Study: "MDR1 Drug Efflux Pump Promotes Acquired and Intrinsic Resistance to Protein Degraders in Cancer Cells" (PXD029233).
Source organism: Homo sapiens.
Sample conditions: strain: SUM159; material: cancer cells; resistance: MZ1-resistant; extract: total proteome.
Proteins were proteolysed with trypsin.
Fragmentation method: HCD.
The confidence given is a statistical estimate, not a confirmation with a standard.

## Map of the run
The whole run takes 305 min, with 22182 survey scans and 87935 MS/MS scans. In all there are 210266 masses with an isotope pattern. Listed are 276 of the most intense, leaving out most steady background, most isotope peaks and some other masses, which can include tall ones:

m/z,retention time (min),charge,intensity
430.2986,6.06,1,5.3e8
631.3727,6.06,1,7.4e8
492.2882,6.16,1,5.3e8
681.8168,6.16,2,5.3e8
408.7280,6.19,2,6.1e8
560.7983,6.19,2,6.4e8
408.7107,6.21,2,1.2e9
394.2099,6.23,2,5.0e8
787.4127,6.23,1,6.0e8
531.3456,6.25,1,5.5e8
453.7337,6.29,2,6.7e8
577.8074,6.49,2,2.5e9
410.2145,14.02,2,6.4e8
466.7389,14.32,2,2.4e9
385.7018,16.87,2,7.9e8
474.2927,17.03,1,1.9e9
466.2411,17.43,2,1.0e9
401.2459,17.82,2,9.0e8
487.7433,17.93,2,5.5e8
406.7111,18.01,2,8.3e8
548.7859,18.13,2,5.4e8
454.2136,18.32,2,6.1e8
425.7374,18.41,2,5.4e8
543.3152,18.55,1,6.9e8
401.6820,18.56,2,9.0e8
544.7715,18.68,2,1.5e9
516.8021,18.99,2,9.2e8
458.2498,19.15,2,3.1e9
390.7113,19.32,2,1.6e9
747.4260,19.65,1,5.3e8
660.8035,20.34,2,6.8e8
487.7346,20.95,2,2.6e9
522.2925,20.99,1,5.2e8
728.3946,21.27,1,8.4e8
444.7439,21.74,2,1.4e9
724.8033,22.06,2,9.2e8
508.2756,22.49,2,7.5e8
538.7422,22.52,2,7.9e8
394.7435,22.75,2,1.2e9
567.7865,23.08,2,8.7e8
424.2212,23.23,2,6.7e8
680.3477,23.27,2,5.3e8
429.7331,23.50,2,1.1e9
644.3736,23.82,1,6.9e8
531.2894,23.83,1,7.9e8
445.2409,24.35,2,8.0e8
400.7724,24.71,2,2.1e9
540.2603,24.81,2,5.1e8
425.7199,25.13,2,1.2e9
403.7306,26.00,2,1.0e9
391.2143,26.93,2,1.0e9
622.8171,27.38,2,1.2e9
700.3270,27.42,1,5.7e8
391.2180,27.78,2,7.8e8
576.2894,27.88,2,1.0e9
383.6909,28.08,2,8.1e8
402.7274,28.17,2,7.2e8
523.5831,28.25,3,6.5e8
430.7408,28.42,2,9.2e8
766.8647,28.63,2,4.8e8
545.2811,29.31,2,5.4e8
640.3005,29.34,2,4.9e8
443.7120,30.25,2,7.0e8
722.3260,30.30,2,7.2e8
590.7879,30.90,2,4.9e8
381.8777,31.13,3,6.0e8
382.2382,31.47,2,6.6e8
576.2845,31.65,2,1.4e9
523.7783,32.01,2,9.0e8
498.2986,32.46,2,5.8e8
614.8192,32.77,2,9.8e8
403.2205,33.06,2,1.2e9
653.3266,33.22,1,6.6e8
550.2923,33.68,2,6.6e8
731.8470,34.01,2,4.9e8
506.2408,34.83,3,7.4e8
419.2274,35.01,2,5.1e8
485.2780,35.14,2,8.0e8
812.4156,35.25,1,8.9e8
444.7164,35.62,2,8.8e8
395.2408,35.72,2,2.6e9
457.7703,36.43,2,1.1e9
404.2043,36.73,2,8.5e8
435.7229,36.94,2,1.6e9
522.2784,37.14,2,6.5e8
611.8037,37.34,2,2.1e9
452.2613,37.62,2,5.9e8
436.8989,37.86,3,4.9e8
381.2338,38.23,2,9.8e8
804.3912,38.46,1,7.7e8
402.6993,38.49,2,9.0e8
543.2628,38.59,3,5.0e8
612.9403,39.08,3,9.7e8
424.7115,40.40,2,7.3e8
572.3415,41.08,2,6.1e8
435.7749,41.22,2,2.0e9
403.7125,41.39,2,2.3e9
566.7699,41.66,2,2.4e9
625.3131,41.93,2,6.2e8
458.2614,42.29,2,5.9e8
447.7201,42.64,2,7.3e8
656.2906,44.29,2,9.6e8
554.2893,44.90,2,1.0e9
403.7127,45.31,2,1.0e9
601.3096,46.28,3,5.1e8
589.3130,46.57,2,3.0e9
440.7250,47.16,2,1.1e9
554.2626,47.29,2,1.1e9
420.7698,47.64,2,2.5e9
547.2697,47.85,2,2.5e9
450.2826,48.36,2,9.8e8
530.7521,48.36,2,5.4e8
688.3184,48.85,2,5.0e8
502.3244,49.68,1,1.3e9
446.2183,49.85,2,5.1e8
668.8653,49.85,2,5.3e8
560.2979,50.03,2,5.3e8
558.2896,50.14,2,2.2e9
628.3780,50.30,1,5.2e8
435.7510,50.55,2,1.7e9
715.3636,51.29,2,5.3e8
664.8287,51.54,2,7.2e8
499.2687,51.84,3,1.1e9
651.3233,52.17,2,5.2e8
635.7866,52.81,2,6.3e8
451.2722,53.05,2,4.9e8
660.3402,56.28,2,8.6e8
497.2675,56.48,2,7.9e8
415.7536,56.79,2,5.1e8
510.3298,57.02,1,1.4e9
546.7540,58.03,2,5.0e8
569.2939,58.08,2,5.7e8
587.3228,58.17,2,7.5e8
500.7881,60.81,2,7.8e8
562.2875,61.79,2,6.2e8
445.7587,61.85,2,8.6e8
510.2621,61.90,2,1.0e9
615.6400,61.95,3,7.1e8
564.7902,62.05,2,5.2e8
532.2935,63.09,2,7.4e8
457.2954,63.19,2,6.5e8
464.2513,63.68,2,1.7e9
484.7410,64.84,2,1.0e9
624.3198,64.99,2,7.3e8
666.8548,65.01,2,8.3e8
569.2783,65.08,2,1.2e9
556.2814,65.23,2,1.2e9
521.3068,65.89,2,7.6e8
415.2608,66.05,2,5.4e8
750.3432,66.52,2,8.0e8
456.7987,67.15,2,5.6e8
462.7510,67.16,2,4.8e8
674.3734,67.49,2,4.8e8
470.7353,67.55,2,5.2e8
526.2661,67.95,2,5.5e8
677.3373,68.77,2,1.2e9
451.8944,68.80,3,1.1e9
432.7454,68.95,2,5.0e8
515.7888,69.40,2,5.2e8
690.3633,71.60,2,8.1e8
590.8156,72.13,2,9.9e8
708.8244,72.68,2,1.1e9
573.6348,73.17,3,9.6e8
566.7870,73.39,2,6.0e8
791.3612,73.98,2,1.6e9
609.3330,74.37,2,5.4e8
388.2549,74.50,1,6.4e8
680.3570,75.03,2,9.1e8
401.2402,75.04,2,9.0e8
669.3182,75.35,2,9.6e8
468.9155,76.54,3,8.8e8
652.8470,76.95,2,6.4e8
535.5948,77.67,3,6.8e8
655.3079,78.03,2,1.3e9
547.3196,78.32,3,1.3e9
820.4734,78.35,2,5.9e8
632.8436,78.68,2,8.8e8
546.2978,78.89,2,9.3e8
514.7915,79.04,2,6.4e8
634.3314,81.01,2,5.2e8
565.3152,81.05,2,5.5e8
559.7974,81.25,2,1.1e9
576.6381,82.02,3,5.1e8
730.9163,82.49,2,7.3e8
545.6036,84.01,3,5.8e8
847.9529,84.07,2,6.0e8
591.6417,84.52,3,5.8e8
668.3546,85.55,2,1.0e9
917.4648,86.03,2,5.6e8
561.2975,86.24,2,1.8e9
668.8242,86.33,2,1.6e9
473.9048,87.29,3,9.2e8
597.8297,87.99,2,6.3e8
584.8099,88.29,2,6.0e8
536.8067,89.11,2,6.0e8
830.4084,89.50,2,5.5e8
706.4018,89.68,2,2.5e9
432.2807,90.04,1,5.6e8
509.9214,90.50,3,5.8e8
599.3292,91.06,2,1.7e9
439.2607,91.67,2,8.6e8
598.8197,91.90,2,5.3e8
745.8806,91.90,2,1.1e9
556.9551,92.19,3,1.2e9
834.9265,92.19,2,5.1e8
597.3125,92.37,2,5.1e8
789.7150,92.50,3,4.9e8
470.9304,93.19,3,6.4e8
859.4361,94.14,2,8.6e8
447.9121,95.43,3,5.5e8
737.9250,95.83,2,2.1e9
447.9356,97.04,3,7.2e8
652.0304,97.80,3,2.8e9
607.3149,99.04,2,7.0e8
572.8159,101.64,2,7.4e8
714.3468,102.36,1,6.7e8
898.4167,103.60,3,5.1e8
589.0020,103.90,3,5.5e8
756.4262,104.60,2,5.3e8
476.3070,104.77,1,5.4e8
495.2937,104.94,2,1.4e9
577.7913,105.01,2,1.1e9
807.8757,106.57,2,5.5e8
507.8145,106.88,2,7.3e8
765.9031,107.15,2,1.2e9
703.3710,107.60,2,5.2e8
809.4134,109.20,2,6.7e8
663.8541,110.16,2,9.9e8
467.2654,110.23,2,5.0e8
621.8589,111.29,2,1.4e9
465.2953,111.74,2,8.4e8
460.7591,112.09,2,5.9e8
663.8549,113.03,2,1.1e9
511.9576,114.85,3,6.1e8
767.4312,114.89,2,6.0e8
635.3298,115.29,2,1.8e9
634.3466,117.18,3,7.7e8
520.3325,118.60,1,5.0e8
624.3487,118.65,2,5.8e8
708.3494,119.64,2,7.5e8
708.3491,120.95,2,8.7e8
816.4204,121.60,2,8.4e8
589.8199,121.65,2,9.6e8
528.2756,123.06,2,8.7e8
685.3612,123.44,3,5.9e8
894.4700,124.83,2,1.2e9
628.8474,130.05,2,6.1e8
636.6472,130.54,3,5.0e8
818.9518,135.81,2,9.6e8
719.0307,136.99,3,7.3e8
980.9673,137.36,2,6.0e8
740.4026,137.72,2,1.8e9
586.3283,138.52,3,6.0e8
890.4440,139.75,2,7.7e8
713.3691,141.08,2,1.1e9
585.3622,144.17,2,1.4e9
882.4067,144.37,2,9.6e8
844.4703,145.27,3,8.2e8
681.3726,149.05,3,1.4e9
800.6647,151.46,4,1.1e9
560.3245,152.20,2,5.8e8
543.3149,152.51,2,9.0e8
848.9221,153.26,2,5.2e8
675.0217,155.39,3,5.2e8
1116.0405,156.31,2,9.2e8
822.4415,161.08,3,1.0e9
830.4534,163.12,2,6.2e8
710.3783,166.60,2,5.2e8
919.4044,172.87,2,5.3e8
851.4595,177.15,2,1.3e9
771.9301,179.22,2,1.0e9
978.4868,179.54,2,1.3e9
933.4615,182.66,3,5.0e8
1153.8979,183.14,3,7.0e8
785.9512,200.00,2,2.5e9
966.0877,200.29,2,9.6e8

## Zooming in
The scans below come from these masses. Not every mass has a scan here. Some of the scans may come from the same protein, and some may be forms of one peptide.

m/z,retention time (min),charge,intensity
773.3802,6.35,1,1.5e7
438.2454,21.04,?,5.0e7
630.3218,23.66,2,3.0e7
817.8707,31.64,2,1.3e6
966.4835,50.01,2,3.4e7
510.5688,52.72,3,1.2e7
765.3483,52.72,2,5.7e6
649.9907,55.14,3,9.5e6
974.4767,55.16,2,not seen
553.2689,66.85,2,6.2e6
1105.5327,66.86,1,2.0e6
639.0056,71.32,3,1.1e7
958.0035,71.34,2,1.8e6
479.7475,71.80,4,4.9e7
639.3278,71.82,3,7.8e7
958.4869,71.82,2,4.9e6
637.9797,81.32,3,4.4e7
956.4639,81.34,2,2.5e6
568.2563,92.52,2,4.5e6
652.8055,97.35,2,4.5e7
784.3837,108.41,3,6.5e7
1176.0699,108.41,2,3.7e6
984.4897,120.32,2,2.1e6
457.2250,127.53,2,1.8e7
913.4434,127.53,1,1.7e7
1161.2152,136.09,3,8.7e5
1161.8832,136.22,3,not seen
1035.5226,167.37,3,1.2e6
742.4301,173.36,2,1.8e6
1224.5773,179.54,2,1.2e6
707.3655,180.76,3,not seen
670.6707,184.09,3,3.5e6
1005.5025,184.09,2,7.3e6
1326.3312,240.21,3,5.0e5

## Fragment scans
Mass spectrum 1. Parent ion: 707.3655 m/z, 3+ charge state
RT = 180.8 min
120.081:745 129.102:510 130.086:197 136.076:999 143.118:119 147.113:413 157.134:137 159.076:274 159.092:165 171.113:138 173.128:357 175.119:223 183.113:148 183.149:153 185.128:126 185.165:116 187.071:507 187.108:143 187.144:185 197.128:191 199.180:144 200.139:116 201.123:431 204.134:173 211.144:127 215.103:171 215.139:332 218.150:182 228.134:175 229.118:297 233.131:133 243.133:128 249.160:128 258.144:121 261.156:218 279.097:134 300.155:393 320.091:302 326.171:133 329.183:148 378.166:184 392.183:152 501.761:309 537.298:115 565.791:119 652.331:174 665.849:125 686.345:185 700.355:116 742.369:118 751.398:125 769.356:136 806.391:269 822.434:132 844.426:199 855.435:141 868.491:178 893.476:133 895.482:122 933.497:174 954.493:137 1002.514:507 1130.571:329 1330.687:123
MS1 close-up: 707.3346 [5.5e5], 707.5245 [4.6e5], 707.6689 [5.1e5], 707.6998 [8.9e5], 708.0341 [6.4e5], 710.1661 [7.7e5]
Putative peptide: DALYDVITVGAPAAHFQGFK
Estimated confidence: good, 90%
Assigned peaks:
- 147.113: y(1)
- 1002.514: y(9)
- 501.761: y(9)²⁺
- 1130.571: y(11)
- 565.791: y(11)²⁺
- 1330.687: y(13)
- 665.849: y(13)²⁺
- 187.071: b(2)
- 300.155: b(3)
- 129.102: y(1)-H2O
- 130.086: y(1)-NH3
- 159.076: a(2)
- 228.134: int. VGA
- 258.144: int. TVG
- 329.183: int. TVGA
- 378.166: int. YDV
- 392.183: int. LYD
- 120.081: Imm-F
- 136.076: Imm-Y

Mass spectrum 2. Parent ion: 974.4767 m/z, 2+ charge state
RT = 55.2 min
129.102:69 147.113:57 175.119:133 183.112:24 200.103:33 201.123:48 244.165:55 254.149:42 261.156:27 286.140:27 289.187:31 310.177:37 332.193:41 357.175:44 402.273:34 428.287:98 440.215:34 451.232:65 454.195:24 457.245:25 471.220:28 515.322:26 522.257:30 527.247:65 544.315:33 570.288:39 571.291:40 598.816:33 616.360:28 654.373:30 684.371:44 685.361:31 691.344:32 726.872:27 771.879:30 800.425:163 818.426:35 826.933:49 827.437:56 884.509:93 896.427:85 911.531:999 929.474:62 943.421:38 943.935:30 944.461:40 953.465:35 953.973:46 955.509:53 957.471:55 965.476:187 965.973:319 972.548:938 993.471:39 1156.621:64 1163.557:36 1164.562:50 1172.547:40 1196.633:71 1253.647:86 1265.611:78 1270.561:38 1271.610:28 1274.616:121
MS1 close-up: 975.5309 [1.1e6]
Putative peptide: ARVEVERDNLAEDIM(diox)R
Estimated confidence: speculative, 35%
Assigned peaks:
- 175.119: y(1)
- 451.232: y(3)
- 993.471: y(8)
- 684.371: b(6)
- 955.509: b(8)
- 1253.647: b(11)
- 965.476: precursor-H2O²⁺
- 965.973: precursor-NH3²⁺

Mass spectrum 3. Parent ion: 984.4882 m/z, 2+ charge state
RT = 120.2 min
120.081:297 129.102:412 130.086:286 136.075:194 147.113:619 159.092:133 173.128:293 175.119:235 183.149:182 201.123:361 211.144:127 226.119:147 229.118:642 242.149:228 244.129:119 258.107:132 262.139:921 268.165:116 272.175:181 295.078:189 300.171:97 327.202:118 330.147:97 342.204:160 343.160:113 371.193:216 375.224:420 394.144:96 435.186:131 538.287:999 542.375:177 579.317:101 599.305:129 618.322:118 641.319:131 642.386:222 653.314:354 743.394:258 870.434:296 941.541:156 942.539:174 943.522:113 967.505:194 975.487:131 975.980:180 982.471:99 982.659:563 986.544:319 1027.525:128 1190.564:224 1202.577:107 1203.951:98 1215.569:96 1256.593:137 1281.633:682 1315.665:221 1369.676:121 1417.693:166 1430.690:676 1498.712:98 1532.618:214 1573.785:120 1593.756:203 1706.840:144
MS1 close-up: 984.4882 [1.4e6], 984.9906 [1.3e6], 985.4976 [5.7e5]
Putative peptide: VELQELNDRFAN(deam)YIDK
Estimated confidence: firm, 99%
Assigned peaks:
- 147.113: y(1)
- 262.139: y(2)
- 375.224: y(3)
- 538.287: y(4)
- 653.314: y(5)
- 1027.525: y(8)
- 1256.593: y(10)
- 1369.676: y(11)
- 1498.712: y(12)
- 870.434: y(14)²⁺
- 229.118: b(2)
- 342.204: b(3)
- 599.305: b(5)
- 1315.665: b(11)
- 1430.690: b(12)
- 1593.756: b(13)
- 1706.840: b(14)
- 129.102: y(1)-H2O
- 130.086: y(1)-NH3
- 244.129: y(2)-H2O
- 201.123: a(2)
- 975.487: precursor-H2O²⁺
- 975.980: precursor-NH3²⁺
- 242.149: int. LQ
- 258.107: int. QE
- 343.160: int. LND
- 371.193: int. ELQ
- 120.081: Imm-F
- 136.075: Imm-Y

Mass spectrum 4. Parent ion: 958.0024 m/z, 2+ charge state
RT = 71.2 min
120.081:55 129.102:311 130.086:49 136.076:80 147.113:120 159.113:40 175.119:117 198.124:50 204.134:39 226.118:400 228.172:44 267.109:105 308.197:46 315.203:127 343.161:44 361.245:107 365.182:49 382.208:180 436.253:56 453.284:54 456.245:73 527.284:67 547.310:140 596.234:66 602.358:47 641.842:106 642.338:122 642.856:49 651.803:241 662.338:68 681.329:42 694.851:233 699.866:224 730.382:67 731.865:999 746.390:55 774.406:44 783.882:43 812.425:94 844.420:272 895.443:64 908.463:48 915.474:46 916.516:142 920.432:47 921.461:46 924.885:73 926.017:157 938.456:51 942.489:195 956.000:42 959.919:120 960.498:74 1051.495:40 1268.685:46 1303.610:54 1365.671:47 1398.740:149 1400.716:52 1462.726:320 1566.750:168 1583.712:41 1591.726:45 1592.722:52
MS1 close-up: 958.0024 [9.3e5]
Putative peptide: VKPQPPLSDAYLSGM(ox)PAK
Estimated confidence: good, 90%
Assigned peaks:
- 147.113: y(1)
- 315.203: y(3)
- 1365.671: y(13)
- 1462.726: y(14)
- 731.865: y(14)²⁺
- 844.420: y(16)²⁺
- 908.463: y(17)²⁺
- 228.172: b(2)
- 453.284: b(4)
- 129.102: y(1)-H2O
- 130.086: y(1)-NH3
- 699.866: y(14)-CH4SO²⁺
- 812.425: y(16)-CH4SO²⁺
- 308.197: b(3)-NH3
- 436.253: b(4)-NH3
- 136.076: Imm-Y

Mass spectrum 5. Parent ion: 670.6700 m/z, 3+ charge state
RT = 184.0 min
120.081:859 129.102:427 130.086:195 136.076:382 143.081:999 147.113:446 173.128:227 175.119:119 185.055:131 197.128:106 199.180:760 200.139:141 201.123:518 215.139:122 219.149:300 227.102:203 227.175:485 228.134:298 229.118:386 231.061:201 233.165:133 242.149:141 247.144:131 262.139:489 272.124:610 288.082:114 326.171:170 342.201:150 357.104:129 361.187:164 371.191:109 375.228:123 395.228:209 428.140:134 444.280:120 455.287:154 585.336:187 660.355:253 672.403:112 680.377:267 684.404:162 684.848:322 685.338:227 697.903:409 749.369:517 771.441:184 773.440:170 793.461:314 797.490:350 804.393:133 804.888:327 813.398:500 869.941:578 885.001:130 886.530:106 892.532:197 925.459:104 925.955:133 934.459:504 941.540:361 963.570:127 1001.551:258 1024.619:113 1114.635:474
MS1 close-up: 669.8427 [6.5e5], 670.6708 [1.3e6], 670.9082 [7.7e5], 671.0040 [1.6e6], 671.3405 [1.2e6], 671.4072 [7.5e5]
Putative peptide: (carb)-VELQELNDRFANYIDK
Estimated confidence: good, 85%
Assigned peaks:
- 147.113: y(1)
- 262.139: y(2)
- 684.848: y(11)²⁺
- 749.369: y(12)²⁺
- 813.398: y(13)²⁺
- 869.941: y(14)²⁺
- 934.459: y(15)²⁺
- 143.081: b(1)
- 272.124: b(2)
- 129.102: y(1)-H2O
- 130.086: y(1)-NH3
- 804.393: y(13)-H2O²⁺
- 804.888: y(13)-NH3²⁺
- 925.459: y(15)-H2O²⁺
- 925.955: y(15)-NH3²⁺
- 200.139: int. LN-CO
- 201.123: int. ID-CO
- 228.134: int. LN
- 229.118: int. ID
- 242.149: int. LQ
- 371.191: int. ELQ
- 120.081: Imm-F
- 136.076: Imm-Y

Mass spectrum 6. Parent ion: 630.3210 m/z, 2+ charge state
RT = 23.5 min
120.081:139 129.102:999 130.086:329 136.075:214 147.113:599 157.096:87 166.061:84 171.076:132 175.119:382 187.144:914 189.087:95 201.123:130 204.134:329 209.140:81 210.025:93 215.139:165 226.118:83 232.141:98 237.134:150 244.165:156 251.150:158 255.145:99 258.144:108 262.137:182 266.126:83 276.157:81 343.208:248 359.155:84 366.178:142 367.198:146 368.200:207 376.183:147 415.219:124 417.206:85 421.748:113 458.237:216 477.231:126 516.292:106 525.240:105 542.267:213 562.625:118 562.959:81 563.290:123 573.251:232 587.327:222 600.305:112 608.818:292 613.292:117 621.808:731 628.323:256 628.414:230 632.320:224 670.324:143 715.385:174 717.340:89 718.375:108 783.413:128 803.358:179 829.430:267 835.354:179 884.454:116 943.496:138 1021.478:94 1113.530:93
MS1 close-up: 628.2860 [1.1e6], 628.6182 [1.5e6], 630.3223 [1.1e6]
Putative peptide: (carb)-RQVDQLTNDK
Estimated confidence: good, 85%
Assigned peaks:
- 147.113: y(1)
- 262.137: y(2)
- 376.183: y(3)
- 477.231: y(4)
- 718.375: y(6)
- 417.206: y(7)²⁺
- 542.267: b(4)
- 670.324: b(5)
- 783.413: b(6)
- 884.454: b(7)
- 1113.530: b(9)
- 129.102: y(1)-H2O
- 130.086: y(1)-NH3
- 359.155: y(3)-NH3
- 525.240: b(4)-NH3
- 621.808: precursor-NH3²⁺

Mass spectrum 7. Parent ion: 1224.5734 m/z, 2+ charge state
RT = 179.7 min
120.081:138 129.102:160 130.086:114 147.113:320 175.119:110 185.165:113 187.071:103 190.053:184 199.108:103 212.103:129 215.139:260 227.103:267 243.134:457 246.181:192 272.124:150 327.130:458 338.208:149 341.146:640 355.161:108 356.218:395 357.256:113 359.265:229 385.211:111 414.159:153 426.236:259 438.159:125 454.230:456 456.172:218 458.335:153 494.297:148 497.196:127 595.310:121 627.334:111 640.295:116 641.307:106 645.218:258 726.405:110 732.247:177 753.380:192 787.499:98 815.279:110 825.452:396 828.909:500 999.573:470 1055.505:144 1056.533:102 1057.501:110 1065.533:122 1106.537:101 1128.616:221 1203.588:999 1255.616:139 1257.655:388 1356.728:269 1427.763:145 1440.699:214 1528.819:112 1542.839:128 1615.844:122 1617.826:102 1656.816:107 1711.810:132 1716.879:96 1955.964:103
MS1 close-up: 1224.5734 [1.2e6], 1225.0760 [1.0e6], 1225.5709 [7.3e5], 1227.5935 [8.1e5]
Putative peptide: (ac)-M(ox)EPNDSTSTAVEEPDSLEVLVK
Estimated confidence: firm, 99%
Assigned peaks:
- 147.113: y(1)
- 246.181: y(2)
- 359.265: y(3)
- 458.335: y(4)
- 787.499: y(7)
- 999.573: y(9)
- 1128.616: y(10)
- 1257.655: y(11)
- 1356.728: y(12)
- 1427.763: y(13)
- 1528.819: y(14)
- 1615.844: y(15)
- 1716.879: y(16)
- 1065.533: y(20)²⁺
- 190.053: b(1)
- 645.218: b(5)
- 732.247: b(6)
- 129.102: y(1)-H2O
- 130.086: y(1)-NH3
- 327.130: int. PND
- 341.146: int. EPN
- 456.172: int. EPND

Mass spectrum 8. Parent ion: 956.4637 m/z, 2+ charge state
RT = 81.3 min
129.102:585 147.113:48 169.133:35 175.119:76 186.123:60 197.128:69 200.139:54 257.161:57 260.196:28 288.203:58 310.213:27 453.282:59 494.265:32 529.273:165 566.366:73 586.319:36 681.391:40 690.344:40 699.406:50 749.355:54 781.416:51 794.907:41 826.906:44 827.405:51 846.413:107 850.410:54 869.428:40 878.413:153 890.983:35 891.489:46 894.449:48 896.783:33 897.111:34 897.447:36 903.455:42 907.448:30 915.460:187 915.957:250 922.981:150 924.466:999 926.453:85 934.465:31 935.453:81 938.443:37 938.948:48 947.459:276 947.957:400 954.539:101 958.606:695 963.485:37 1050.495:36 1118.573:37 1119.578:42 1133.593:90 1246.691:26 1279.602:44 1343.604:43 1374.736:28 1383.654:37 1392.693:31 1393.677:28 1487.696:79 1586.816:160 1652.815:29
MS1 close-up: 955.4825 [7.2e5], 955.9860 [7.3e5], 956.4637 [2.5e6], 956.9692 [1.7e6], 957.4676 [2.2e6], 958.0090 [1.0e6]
Putative peptide: SRLGDLYEEEM(ox)RELR
Estimated confidence: good, 90%
Assigned peaks:
- 175.119: y(1)
- 288.203: y(2)
- 1383.654: y(10)
- 529.273: b(5)
- 934.465: b(8)
- 924.466: precursor-CH4SO²⁺
- 947.459: precursor-H2O²⁺
- 947.957: precursor-NH3²⁺

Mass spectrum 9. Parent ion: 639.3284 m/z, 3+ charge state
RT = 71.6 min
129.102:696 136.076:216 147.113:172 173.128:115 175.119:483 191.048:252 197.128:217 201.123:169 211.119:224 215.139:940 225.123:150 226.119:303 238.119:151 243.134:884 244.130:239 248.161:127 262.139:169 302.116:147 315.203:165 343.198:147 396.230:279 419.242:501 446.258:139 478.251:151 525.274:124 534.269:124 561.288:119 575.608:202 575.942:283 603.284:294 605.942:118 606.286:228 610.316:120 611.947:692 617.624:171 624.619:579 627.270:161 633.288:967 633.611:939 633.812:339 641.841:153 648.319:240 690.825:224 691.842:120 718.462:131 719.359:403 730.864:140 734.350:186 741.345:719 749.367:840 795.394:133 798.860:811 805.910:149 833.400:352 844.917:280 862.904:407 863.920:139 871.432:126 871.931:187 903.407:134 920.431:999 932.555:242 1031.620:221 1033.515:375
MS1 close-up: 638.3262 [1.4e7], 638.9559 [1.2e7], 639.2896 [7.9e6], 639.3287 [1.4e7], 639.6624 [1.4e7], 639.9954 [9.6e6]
Putative peptide: ARVEVERDNLAEDIMR
Estimated confidence: firm, 99%
Assigned peaks:
- 175.119: y(1)
- 419.242: y(3)
- 534.269: y(4)
- 734.350: y(6)
- 730.864: y(12)²⁺
- 844.917: y(14)²⁺
- 478.251: b(8)²⁺
- 749.367: b(13)²⁺
- 805.910: b(14)²⁺
- 871.432: b(15)²⁺
- 211.119: b(2)-NH3
- 871.931: b(15)²⁺ isotope

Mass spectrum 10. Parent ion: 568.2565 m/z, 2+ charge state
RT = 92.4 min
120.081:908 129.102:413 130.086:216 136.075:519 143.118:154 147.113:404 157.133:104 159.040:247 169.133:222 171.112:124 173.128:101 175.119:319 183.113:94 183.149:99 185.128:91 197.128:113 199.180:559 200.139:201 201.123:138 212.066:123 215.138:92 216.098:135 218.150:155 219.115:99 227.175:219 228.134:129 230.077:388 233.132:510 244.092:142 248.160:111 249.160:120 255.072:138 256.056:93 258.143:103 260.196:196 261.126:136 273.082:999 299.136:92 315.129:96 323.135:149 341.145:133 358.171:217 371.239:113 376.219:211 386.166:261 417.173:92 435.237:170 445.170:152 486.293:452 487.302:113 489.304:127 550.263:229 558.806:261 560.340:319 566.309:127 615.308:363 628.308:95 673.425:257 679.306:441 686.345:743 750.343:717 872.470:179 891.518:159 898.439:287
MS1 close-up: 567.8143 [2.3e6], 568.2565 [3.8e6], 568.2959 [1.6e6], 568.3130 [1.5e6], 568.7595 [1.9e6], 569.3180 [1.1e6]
Putative peptide: (carb)-DNLAEDIM(ox)R
Estimated confidence: fair, 80%
Assigned peaks:
- 175.119: y(1)
- 435.237: y(3)
- 550.263: y(4)
- 679.306: y(5)
- 750.343: y(6)
- 159.040: b(1)
- 273.082: b(2)
- 386.166: b(3)
- 371.239: y(3)-CH4SO
- 615.308: y(5)-CH4SO
- 686.345: y(6)-CH4SO
- 255.072: b(2)-H2O
- 256.056: b(2)-NH3
- 358.171: a(3)

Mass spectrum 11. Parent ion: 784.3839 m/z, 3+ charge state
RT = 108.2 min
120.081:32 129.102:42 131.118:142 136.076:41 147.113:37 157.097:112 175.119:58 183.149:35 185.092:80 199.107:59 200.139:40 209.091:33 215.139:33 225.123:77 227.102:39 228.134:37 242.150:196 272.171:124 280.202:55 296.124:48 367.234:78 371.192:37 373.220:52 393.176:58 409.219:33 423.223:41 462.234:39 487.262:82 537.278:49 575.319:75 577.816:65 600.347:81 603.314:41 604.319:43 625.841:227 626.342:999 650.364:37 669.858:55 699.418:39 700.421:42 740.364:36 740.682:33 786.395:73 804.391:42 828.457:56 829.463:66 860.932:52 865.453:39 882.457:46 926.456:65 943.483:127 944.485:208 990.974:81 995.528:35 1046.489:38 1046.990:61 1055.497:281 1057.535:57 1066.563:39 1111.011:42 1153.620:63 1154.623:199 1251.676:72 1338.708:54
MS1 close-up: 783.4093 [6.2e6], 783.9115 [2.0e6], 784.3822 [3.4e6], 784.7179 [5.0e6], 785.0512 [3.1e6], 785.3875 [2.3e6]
Putative peptide: LQEEMLQREEAENTLQSFR
Estimated confidence: firm, 99%
Assigned peaks:
- 175.119: y(1)
- 409.219: y(3)
- 537.278: y(4)
- 650.364: y(5)
- 865.453: y(7)
- 740.364: y(12)²⁺
- 804.391: y(13)²⁺
- 860.932: y(14)²⁺
- 926.456: y(15)²⁺
- 990.974: y(16)²⁺
- 1055.497: y(17)²⁺
- 242.150: b(2)
- 371.192: b(3)
- 1046.489: y(17)-H2O²⁺
- 1046.990: y(17)-NH3²⁺
- 1111.011: y(18)-NH3²⁺
- 225.123: b(2)-NH3
- 120.081: Imm-F

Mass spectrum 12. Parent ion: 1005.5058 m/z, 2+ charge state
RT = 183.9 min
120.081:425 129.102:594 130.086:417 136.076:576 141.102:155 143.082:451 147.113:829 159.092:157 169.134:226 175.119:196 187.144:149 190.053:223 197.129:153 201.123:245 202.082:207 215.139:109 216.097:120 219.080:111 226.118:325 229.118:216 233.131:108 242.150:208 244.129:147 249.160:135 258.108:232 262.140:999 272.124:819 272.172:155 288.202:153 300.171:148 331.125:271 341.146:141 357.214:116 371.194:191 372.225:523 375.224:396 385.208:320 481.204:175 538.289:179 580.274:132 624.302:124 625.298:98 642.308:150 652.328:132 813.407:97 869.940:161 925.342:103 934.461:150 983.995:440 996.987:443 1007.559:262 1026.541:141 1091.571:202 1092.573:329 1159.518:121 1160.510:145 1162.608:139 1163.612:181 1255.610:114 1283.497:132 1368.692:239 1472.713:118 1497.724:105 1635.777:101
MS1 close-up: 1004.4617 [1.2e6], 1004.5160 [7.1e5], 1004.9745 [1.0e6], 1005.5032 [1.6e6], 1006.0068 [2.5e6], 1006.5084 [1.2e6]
Same neutral mass as scan 5, in a different charge state and at about the same time. Recurring here: scan 5's b(1), b(2), y(1), y(2), y(13)²⁺, y(14)²⁺ and y(15)²⁺.
Putative peptide: (carb)-VELQELNDRFANYIDK
Estimated confidence: good, 90%
Assigned peaks:
- 147.113: y(1)
- 262.140: y(2)
- 375.224: y(3)
- 538.289: y(4)
- 652.328: y(5)
- 1026.541: y(8)
- 1255.610: y(10)
- 1368.692: y(11)
- 1497.724: y(12)
- 813.407: y(13)²⁺
- 869.940: y(14)²⁺
- 934.461: y(15)²⁺
- 143.082: b(1)
- 272.124: b(2)
- 385.208: b(3)
- 642.308: b(5)
- 1472.713: b(12)
- 1635.777: b(13)
- 129.102: y(1)-H2O
- 130.086: y(1)-NH3
- 624.302: b(5)-H2O
- 244.129: a(2)
- 357.214: a(3)
- 996.987: precursor-NH3²⁺
- 201.123: int. ID-CO
- 229.118: int. ID
- 242.150: int. LQ
- 258.108: int. QE
- 371.194: int. ELQ
- 120.081: Imm-F
- 136.076: Imm-Y

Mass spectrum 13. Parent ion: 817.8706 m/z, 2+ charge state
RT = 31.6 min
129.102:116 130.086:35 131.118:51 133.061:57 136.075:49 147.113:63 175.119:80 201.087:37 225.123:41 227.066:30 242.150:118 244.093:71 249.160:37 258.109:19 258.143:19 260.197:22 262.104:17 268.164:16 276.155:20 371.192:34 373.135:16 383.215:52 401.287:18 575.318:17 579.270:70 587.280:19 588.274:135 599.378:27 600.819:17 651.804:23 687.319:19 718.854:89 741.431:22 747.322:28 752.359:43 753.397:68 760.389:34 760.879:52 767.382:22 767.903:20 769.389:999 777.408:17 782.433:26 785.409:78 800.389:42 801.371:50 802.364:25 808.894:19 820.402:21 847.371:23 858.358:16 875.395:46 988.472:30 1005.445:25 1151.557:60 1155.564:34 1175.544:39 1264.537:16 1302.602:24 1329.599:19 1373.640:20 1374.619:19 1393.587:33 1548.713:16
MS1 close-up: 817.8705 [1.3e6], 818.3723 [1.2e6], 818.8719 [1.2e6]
Putative peptide: LQEEM(ox)LQREEAEN
Estimated confidence: firm, 99%
Assigned peaks:
- 133.061: y(1)
- 262.104: y(2)
- 747.322: y(6)
- 875.395: y(7)
- 988.472: y(8)
- 1264.537: y(10)
- 1393.587: y(11)
- 242.150: b(2)
- 371.192: b(3)
- 587.280: b(9)²⁺
- 1302.602: b(10)
- 651.804: b(10)²⁺
- 1373.640: b(11)
- 687.319: b(11)²⁺
- 244.093: y(2)-H2O
- 858.358: y(7)-NH3
- 225.123: b(2)-NH3
- 1155.564: b(9)-H2O

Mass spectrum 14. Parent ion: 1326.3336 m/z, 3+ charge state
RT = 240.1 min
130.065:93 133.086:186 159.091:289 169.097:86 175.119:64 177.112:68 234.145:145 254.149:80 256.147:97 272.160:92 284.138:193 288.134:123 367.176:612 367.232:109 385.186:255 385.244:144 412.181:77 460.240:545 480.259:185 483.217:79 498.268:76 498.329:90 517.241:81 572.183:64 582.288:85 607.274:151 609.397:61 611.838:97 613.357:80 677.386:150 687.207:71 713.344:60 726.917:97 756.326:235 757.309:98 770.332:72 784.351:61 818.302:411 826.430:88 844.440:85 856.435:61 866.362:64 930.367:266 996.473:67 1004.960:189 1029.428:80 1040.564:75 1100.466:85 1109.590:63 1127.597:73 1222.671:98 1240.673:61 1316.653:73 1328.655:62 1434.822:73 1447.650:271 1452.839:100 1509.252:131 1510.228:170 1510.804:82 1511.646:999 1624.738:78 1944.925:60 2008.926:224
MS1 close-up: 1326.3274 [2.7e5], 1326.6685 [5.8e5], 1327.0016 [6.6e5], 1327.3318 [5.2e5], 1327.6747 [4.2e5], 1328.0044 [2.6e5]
Putative peptide: LASLIDGSSPVSILVWTTQPWTIPANEAVC(cam)YM(ox)PESK
Estimated confidence: firm, 99%
Assigned peaks:
- 234.145: y(2)
- 460.240: y(4)
- 607.274: y(5)
- 770.332: y(6)
- 930.367: y(7)
- 1029.428: y(8)
- 1100.466: y(9)
- 1511.646: y(13)
- 756.326: y(13)²⁺
- 1624.738: y(14)
- 2008.926: y(17)
- 1004.960: y(17)²⁺
- 272.160: b(3)
- 385.244: b(4)
- 498.329: b(5)
- 613.357: b(6)
- 844.440: b(9)
- 1040.564: b(11)
- 1127.597: b(12)
- 1240.673: b(13)
- 1452.839: b(15)
- 1447.650: y(13)-CH4SO
- 1944.925: y(17)-CH4SO
- 1510.228: y(26)-NH3²⁺
- 254.149: b(3)-H2O
- 367.232: b(4)-H2O
- 826.430: b(9)-H2O
- 1109.590: b(12)-H2O
- 1222.671: b(13)-H2O
- 1434.822: b(15)-H2O
- 169.097: int. PA
- 284.138: int. PW
- 288.134: int. WT
- 367.176: int. PWT-H2O
- 385.186: int. PWT
- 412.181: int. PANE
- 483.217: int. PANEA
- 498.268: int. PWTI
- 517.241: int. WTTQ
- 582.288: int. PANEAV
- 609.397: int. PVSILV
- 159.091: Imm-W

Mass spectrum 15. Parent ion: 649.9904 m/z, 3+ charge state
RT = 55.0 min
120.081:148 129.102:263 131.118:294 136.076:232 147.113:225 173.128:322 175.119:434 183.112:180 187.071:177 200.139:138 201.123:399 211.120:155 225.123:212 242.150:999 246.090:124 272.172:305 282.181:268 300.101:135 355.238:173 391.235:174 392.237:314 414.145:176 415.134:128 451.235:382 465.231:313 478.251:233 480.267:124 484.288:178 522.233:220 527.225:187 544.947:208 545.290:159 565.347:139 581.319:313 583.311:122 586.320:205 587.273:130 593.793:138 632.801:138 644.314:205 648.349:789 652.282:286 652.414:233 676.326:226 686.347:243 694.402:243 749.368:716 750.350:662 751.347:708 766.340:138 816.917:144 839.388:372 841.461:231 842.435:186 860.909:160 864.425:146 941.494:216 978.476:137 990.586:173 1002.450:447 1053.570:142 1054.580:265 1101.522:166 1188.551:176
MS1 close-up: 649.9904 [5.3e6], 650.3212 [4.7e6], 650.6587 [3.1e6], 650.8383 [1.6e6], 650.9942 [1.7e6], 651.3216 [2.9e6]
Putative peptide: ARVEVERDNLAEDIM(diox)R
Estimated confidence: tentative, 40%
Assigned peaks:
- 175.119: y(1)
- 451.235: y(3)
- 766.340: y(6)
- 632.801: y(10)²⁺
- 860.909: y(14)²⁺
- 478.251: b(8)²⁺
- 749.368: b(13)²⁺
- 211.120: b(2)-NH3
- 644.314: precursor-NH3³⁺

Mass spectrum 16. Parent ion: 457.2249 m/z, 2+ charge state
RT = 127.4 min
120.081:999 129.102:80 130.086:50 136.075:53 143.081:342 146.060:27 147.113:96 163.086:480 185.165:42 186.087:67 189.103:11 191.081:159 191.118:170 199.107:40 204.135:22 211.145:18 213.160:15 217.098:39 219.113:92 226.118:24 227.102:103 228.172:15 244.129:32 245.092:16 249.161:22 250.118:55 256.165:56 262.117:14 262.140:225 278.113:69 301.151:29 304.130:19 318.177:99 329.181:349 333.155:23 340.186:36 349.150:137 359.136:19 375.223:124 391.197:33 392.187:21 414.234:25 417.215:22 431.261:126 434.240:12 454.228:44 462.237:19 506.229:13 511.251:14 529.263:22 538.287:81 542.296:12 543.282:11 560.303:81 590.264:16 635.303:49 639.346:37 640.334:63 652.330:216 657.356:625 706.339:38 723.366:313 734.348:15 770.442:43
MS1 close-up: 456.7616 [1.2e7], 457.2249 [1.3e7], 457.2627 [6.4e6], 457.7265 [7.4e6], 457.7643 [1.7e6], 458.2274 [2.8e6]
Against scan 12, this peptide measures about 1096.56 Da lighter. The peaks in common include that scan's y(1), y(2), y(3), y(4) and y(5).
Putative peptide: (carb)-FANYIDK
Estimated confidence: good, 85%
Assigned peaks:
- 147.113: y(1)
- 262.140: y(2)
- 375.223: y(3)
- 538.287: y(4)
- 652.330: y(5)
- 723.366: y(6)
- 191.081: b(1)
- 262.117: b(2)
- 129.102: y(1)-H2O
- 130.086: y(1)-NH3
- 244.129: y(2)-H2O
- 635.303: y(5)-NH3
- 706.339: y(6)-NH3
- 359.136: b(3)-NH3
- 163.086: a(1)
- 186.087: int. AN
- 250.118: int. NY-CO
- 278.113: int. NY
- 349.150: int. ANY
- 391.197: int. NYI
- 462.237: int. ANYI
- 120.081: Imm-F
- 136.075: Imm-Y

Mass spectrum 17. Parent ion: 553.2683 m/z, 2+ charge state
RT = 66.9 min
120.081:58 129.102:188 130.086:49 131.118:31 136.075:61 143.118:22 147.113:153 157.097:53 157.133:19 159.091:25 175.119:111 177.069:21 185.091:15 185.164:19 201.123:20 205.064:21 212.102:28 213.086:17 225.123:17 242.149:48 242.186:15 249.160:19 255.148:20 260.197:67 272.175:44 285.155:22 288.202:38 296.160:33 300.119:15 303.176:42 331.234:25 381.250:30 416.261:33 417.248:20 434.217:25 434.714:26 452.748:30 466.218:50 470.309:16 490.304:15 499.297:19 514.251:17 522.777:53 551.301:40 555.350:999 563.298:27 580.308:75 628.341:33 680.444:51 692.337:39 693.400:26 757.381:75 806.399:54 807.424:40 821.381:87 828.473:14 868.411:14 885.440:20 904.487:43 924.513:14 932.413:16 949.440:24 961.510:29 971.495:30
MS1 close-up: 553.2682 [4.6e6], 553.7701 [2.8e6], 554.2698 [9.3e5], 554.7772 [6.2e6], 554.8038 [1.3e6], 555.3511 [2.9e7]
Putative peptide: (carb)-LQEEM(ox)LQR
Estimated confidence: good, 90%
Assigned peaks:
- 175.119: y(1)
- 303.176: y(2)
- 416.261: y(3)
- 563.298: y(4)
- 692.337: y(5)
- 821.381: y(6)
- 949.440: y(7)
- 157.097: b(1)
- 285.155: b(2)
- 499.297: y(4)-CH4SO
- 628.341: y(5)-CH4SO
- 757.381: y(6)-CH4SO
- 885.440: y(7)-CH4SO
- 932.413: y(7)-NH3
- 466.218: y(7)-H2O²⁺
- 129.102: a(1)

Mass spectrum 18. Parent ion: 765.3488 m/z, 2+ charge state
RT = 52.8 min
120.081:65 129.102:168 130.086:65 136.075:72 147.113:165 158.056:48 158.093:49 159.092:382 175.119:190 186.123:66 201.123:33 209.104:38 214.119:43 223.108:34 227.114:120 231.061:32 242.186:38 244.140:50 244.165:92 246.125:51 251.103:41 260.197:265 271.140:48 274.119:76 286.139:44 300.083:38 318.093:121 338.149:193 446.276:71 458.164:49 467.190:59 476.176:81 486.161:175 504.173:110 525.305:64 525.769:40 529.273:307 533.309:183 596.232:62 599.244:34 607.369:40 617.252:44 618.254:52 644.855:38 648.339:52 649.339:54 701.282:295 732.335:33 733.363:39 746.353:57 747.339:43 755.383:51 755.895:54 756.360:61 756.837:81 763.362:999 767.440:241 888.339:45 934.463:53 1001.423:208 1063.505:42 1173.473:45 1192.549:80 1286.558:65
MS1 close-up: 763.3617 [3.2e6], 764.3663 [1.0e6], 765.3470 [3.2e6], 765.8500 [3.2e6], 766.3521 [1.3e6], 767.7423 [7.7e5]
Against scan 8, this peptide measures about 382.23 Da lighter. Recurring here: that scan's b(5), b(8) and y(1). Moved by the same mass: that scan's y(10) to 1001.423 (y(7) here).
Putative peptide: SRLGDLYEEEM(diox)R
Estimated confidence: good, 90%
Assigned peaks:
- 175.119: y(1)
- 338.149: y(2)
- 467.190: y(3)
- 596.232: y(4)
- 888.339: y(6)
- 1001.423: y(7)
- 1173.473: y(9)
- 1286.558: y(10)
- 244.140: b(2)
- 529.273: b(5)
- 934.463: b(8)
- 1063.505: b(9)
- 1192.549: b(10)
- 158.093: y(1)-NH3
- 227.114: b(2)-NH3
- 756.837: precursor-NH3²⁺
- 286.139: int. LGD
- 136.075: Imm-Y

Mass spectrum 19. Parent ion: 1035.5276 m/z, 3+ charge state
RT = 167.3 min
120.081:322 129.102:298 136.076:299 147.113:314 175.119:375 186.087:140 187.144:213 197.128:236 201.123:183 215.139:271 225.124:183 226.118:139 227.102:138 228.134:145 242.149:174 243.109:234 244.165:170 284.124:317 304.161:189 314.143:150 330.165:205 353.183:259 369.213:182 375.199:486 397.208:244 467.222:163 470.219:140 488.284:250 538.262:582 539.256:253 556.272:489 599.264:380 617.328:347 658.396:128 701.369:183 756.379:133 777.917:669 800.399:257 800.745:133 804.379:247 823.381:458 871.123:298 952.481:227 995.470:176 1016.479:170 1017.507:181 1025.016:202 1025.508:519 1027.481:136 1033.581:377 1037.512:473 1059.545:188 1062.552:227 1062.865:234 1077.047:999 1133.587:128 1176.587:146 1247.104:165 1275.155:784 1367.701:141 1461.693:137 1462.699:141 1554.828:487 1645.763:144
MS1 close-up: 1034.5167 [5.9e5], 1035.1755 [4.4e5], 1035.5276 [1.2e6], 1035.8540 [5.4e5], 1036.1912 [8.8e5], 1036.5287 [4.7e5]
Putative peptide: ELQNAPDAIPESGVEPPALDTAWVEATRK
Estimated confidence: good, 90%
Assigned peaks:
- 147.113: y(1)
- 1554.828: y(14)
- 777.917: y(14)²⁺
- 1077.047: y(20)²⁺
- 1133.587: y(21)²⁺
- 1275.155: y(24)²⁺
- 556.272: b(5)
- 952.481: b(9)
- 129.102: y(1)-H2O
- 225.124: b(2)-H2O
- 353.183: b(3)-H2O
- 467.222: b(4)-H2O
- 538.262: b(5)-H2O
- 215.139: a(2)
- 284.124: int. APD
- 330.165: int. LDT
- 397.208: int. PDAI
- 599.264: int. PESGVE

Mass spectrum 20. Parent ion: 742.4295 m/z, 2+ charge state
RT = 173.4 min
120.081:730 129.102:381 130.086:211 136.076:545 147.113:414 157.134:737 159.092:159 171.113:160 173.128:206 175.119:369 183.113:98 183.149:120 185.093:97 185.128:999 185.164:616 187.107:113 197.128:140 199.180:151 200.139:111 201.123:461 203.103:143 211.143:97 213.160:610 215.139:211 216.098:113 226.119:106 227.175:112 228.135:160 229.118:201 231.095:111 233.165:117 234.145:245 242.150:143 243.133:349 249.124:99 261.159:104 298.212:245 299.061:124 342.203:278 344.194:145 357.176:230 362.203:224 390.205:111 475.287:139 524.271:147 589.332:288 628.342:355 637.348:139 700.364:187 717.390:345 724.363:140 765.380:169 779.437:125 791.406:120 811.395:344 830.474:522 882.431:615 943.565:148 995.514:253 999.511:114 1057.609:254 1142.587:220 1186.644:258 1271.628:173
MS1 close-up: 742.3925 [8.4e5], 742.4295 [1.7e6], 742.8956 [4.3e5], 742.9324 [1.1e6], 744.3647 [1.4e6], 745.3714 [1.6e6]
Putative peptide: ALLENLLQNIQSK
Estimated confidence: firm, 99%
Assigned peaks:
- 147.113: y(1)
- 234.145: y(2)
- 362.203: y(3)
- 475.287: y(4)
- 589.332: y(5)
- 717.390: y(6)
- 830.474: y(7)
- 943.565: y(8)
- 1057.609: y(9)
- 1186.644: y(10)
- 185.128: b(2)
- 298.212: b(3)
- 129.102: y(1)-H2O
- 130.086: y(1)-NH3
- 344.194: y(3)-H2O
- 700.364: y(6)-NH3
- 524.271: b(5)-NH3
- 157.134: a(2)
- 357.176: int. LEN

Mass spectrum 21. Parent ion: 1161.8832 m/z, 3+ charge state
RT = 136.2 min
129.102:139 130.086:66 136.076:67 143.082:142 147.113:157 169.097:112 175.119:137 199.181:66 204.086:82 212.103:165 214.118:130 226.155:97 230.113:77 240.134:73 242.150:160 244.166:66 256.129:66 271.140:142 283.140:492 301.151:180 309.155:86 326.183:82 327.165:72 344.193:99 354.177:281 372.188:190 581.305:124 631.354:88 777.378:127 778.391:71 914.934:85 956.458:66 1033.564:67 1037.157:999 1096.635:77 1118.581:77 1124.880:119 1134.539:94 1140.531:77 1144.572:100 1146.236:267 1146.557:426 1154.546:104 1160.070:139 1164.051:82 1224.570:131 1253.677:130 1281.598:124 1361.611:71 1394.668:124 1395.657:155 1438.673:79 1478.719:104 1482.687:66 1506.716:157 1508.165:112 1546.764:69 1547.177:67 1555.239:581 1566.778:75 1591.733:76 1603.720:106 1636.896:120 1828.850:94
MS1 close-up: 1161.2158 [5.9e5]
Putative peptide: AAASAPPEEAESAQASLAPKPQEDELDSWDLEK via the M+3 peak
Estimated confidence: good, 90%
Assigned peaks:
- 147.113: y(1)
- 777.378: y(6)
- 1134.539: y(9)
- 1603.720: y(13)
- 1828.850: y(15)
- 914.934: y(15)²⁺
- 1555.239: y(28)²⁺
- 143.082: b(2)
- 214.118: b(3)
- 301.151: b(4)
- 372.188: b(5)
- 129.102: y(1)-H2O
- 130.086: y(1)-NH3
- 283.140: b(4)-H2O
- 354.177: b(5)-H2O
- 344.193: a(5)
- 212.103: int. AAS-H2O
- 230.113: int. AAS
- 256.129: int. SAP
- 271.140: int. AQA
- 327.165: int. ASAP

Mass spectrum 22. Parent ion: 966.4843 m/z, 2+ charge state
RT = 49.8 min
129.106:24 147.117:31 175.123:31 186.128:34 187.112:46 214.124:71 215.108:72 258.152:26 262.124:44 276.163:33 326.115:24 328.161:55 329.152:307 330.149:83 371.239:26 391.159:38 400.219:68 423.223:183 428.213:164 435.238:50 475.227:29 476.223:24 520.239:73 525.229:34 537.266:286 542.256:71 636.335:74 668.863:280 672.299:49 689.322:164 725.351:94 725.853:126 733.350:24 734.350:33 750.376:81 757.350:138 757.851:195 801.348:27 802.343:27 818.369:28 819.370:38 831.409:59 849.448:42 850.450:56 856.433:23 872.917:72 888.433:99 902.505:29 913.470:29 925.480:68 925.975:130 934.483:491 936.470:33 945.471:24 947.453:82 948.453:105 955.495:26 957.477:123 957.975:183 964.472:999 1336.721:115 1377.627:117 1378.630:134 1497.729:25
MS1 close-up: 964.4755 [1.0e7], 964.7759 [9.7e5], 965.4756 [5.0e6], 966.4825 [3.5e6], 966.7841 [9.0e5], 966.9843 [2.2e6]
Putative peptide: ARVEVERDNLAEDIM(ox)R
Estimated confidence: tentative, 60%
Assigned peaks:
- 435.238: y(3)
- 689.322: y(11)²⁺
- 955.495: b(8)
- 1497.729: b(13)
- 371.239: y(3)-CH4SO
- 913.470: y(8)-CH4SO
- 934.483: precursor-CH4SO²⁺
- 957.477: precursor-H2O²⁺
- 957.975: precursor-NH3²⁺

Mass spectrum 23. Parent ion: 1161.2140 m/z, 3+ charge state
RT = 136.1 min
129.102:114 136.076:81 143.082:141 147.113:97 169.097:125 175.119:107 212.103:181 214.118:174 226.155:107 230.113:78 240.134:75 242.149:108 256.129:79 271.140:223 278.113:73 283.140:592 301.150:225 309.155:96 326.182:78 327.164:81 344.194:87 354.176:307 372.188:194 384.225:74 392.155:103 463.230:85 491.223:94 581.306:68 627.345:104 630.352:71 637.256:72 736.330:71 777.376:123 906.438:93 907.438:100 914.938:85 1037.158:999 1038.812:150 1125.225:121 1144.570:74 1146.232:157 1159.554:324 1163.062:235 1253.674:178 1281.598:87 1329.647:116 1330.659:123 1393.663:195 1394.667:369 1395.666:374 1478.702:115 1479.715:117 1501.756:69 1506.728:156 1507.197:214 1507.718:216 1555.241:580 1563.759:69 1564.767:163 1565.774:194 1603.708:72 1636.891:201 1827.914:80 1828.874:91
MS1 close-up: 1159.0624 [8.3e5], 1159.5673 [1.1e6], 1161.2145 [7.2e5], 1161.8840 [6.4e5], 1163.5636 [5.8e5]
Putative peptide: AAASAPPEEAESAQASLAPKPQEDELDSWDLEK via the M+1 peak
Estimated confidence: good, 85%
Assigned peaks:
- 147.113: y(1)
- 777.376: y(6)
- 1603.708: y(13)
- 1828.874: y(15)
- 914.938: y(15)²⁺
- 1393.663: y(25)²⁺
- 1506.728: y(27)²⁺
- 1555.241: y(28)²⁺
- 143.082: b(2)
- 214.118: b(3)
- 301.150: b(4)
- 372.188: b(5)
- 129.102: y(1)-H2O
- 283.140: b(4)-H2O
- 354.176: b(5)-H2O
- 344.194: a(5)
- 212.103: int. AAS-H2O
- 230.113: int. AAS
- 256.129: int. SAP
- 271.140: int. AQA
- 327.164: int. ASAP

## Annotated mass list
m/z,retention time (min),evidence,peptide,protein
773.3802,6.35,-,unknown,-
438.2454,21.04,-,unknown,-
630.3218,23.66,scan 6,(carb)-RQVDQLTNDK,VIM
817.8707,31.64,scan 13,LQEEM(ox)LQREEAEN,VIM
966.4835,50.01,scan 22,ARVEVERDNLAEDIM(ox)R (uncertain),"VIM, if the peptide is right"
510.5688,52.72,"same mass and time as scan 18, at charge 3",SRLGDLYEEEM(diox)R,VIM
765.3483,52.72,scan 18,SRLGDLYEEEM(diox)R,VIM
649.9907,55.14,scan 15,ARVEVERDNLAEDIM(diox)R (only a guess),"VIM, if the peptide is right"
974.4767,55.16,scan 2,ARVEVERDNLAEDIM(diox)R (only a guess),"VIM, if the peptide is right"
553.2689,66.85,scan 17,(carb)-LQEEM(ox)LQR,VIM
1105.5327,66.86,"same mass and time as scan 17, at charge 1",(carb)-LQEEM(ox)LQR,VIM
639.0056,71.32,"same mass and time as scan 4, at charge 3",VKPQPPLSDAYLSGM(ox)PAK,BAG6
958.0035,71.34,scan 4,VKPQPPLSDAYLSGM(ox)PAK,BAG6
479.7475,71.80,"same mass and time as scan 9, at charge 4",ARVEVERDNLAEDIMR,VIM
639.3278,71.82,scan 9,ARVEVERDNLAEDIMR,VIM
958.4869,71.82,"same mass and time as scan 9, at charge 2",ARVEVERDNLAEDIMR,VIM
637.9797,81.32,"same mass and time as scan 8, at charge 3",SRLGDLYEEEM(ox)RELR,VIM
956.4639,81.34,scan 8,SRLGDLYEEEM(ox)RELR,VIM
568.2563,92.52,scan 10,(carb)-DNLAEDIM(ox)R (uncertain),"VIM, if the peptide is right"
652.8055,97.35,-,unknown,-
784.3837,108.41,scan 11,LQEEMLQREEAENTLQSFR,VIM
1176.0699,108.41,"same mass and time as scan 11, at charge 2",LQEEMLQREEAENTLQSFR,VIM
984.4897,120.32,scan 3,VELQELNDRFAN(deam)YIDK,VIM
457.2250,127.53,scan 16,(carb)-FANYIDK,VIM
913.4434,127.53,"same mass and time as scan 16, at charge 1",(carb)-FANYIDK,VIM
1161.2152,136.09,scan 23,AAASAPPEEAESAQASLAPKPQEDELDSWDLEK via the M+1 peak,C2CD2
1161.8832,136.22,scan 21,AAASAPPEEAESAQASLAPKPQEDELDSWDLEK via the M+3 peak,C2CD2
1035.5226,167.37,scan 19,ELQNAPDAIPESGVEPPALDTAWVEATRK,GPS1
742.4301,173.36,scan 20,ALLENLLQNIQSK,INPP4B
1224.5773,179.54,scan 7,(ac)-M(ox)EPNDSTSTAVEEPDSLEVLVK,BAG6
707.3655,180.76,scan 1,DALYDVITVGAPAAHFQGFK,INPP4B
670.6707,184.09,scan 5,(carb)-VELQELNDRFANYIDK,VIM
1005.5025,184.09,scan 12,(carb)-VELQELNDRFANYIDK,VIM
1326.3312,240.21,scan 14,LASLIDGSSPVSILVWTTQPWTIPANEAVC(cam)YM(ox)PESK,IARS2

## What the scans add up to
- Scans 1 and 20: 2 peptides of Inositol polyphosphate 4-phosphatase type II (INPP4B, O15327). These scans cover residues 358-377 and 804-816 of its 924 residues.
- Scans 3, 5, 6, 8, 9, 11, 12, 13, 16, 17 and 18: 9 peptides of Vimentin (VIM, P08670). These scans cover residues 105-120, 144-184 and 189-207 of its 466 residues. Scans 2, 10, 15 and 22 may belong here too.
- Scans 4 and 7: 2 peptides of Large proline-rich protein BAG6 (BAG6, P46379). These scans cover residues 1-22 and 1032-1049 of its 1132 residues.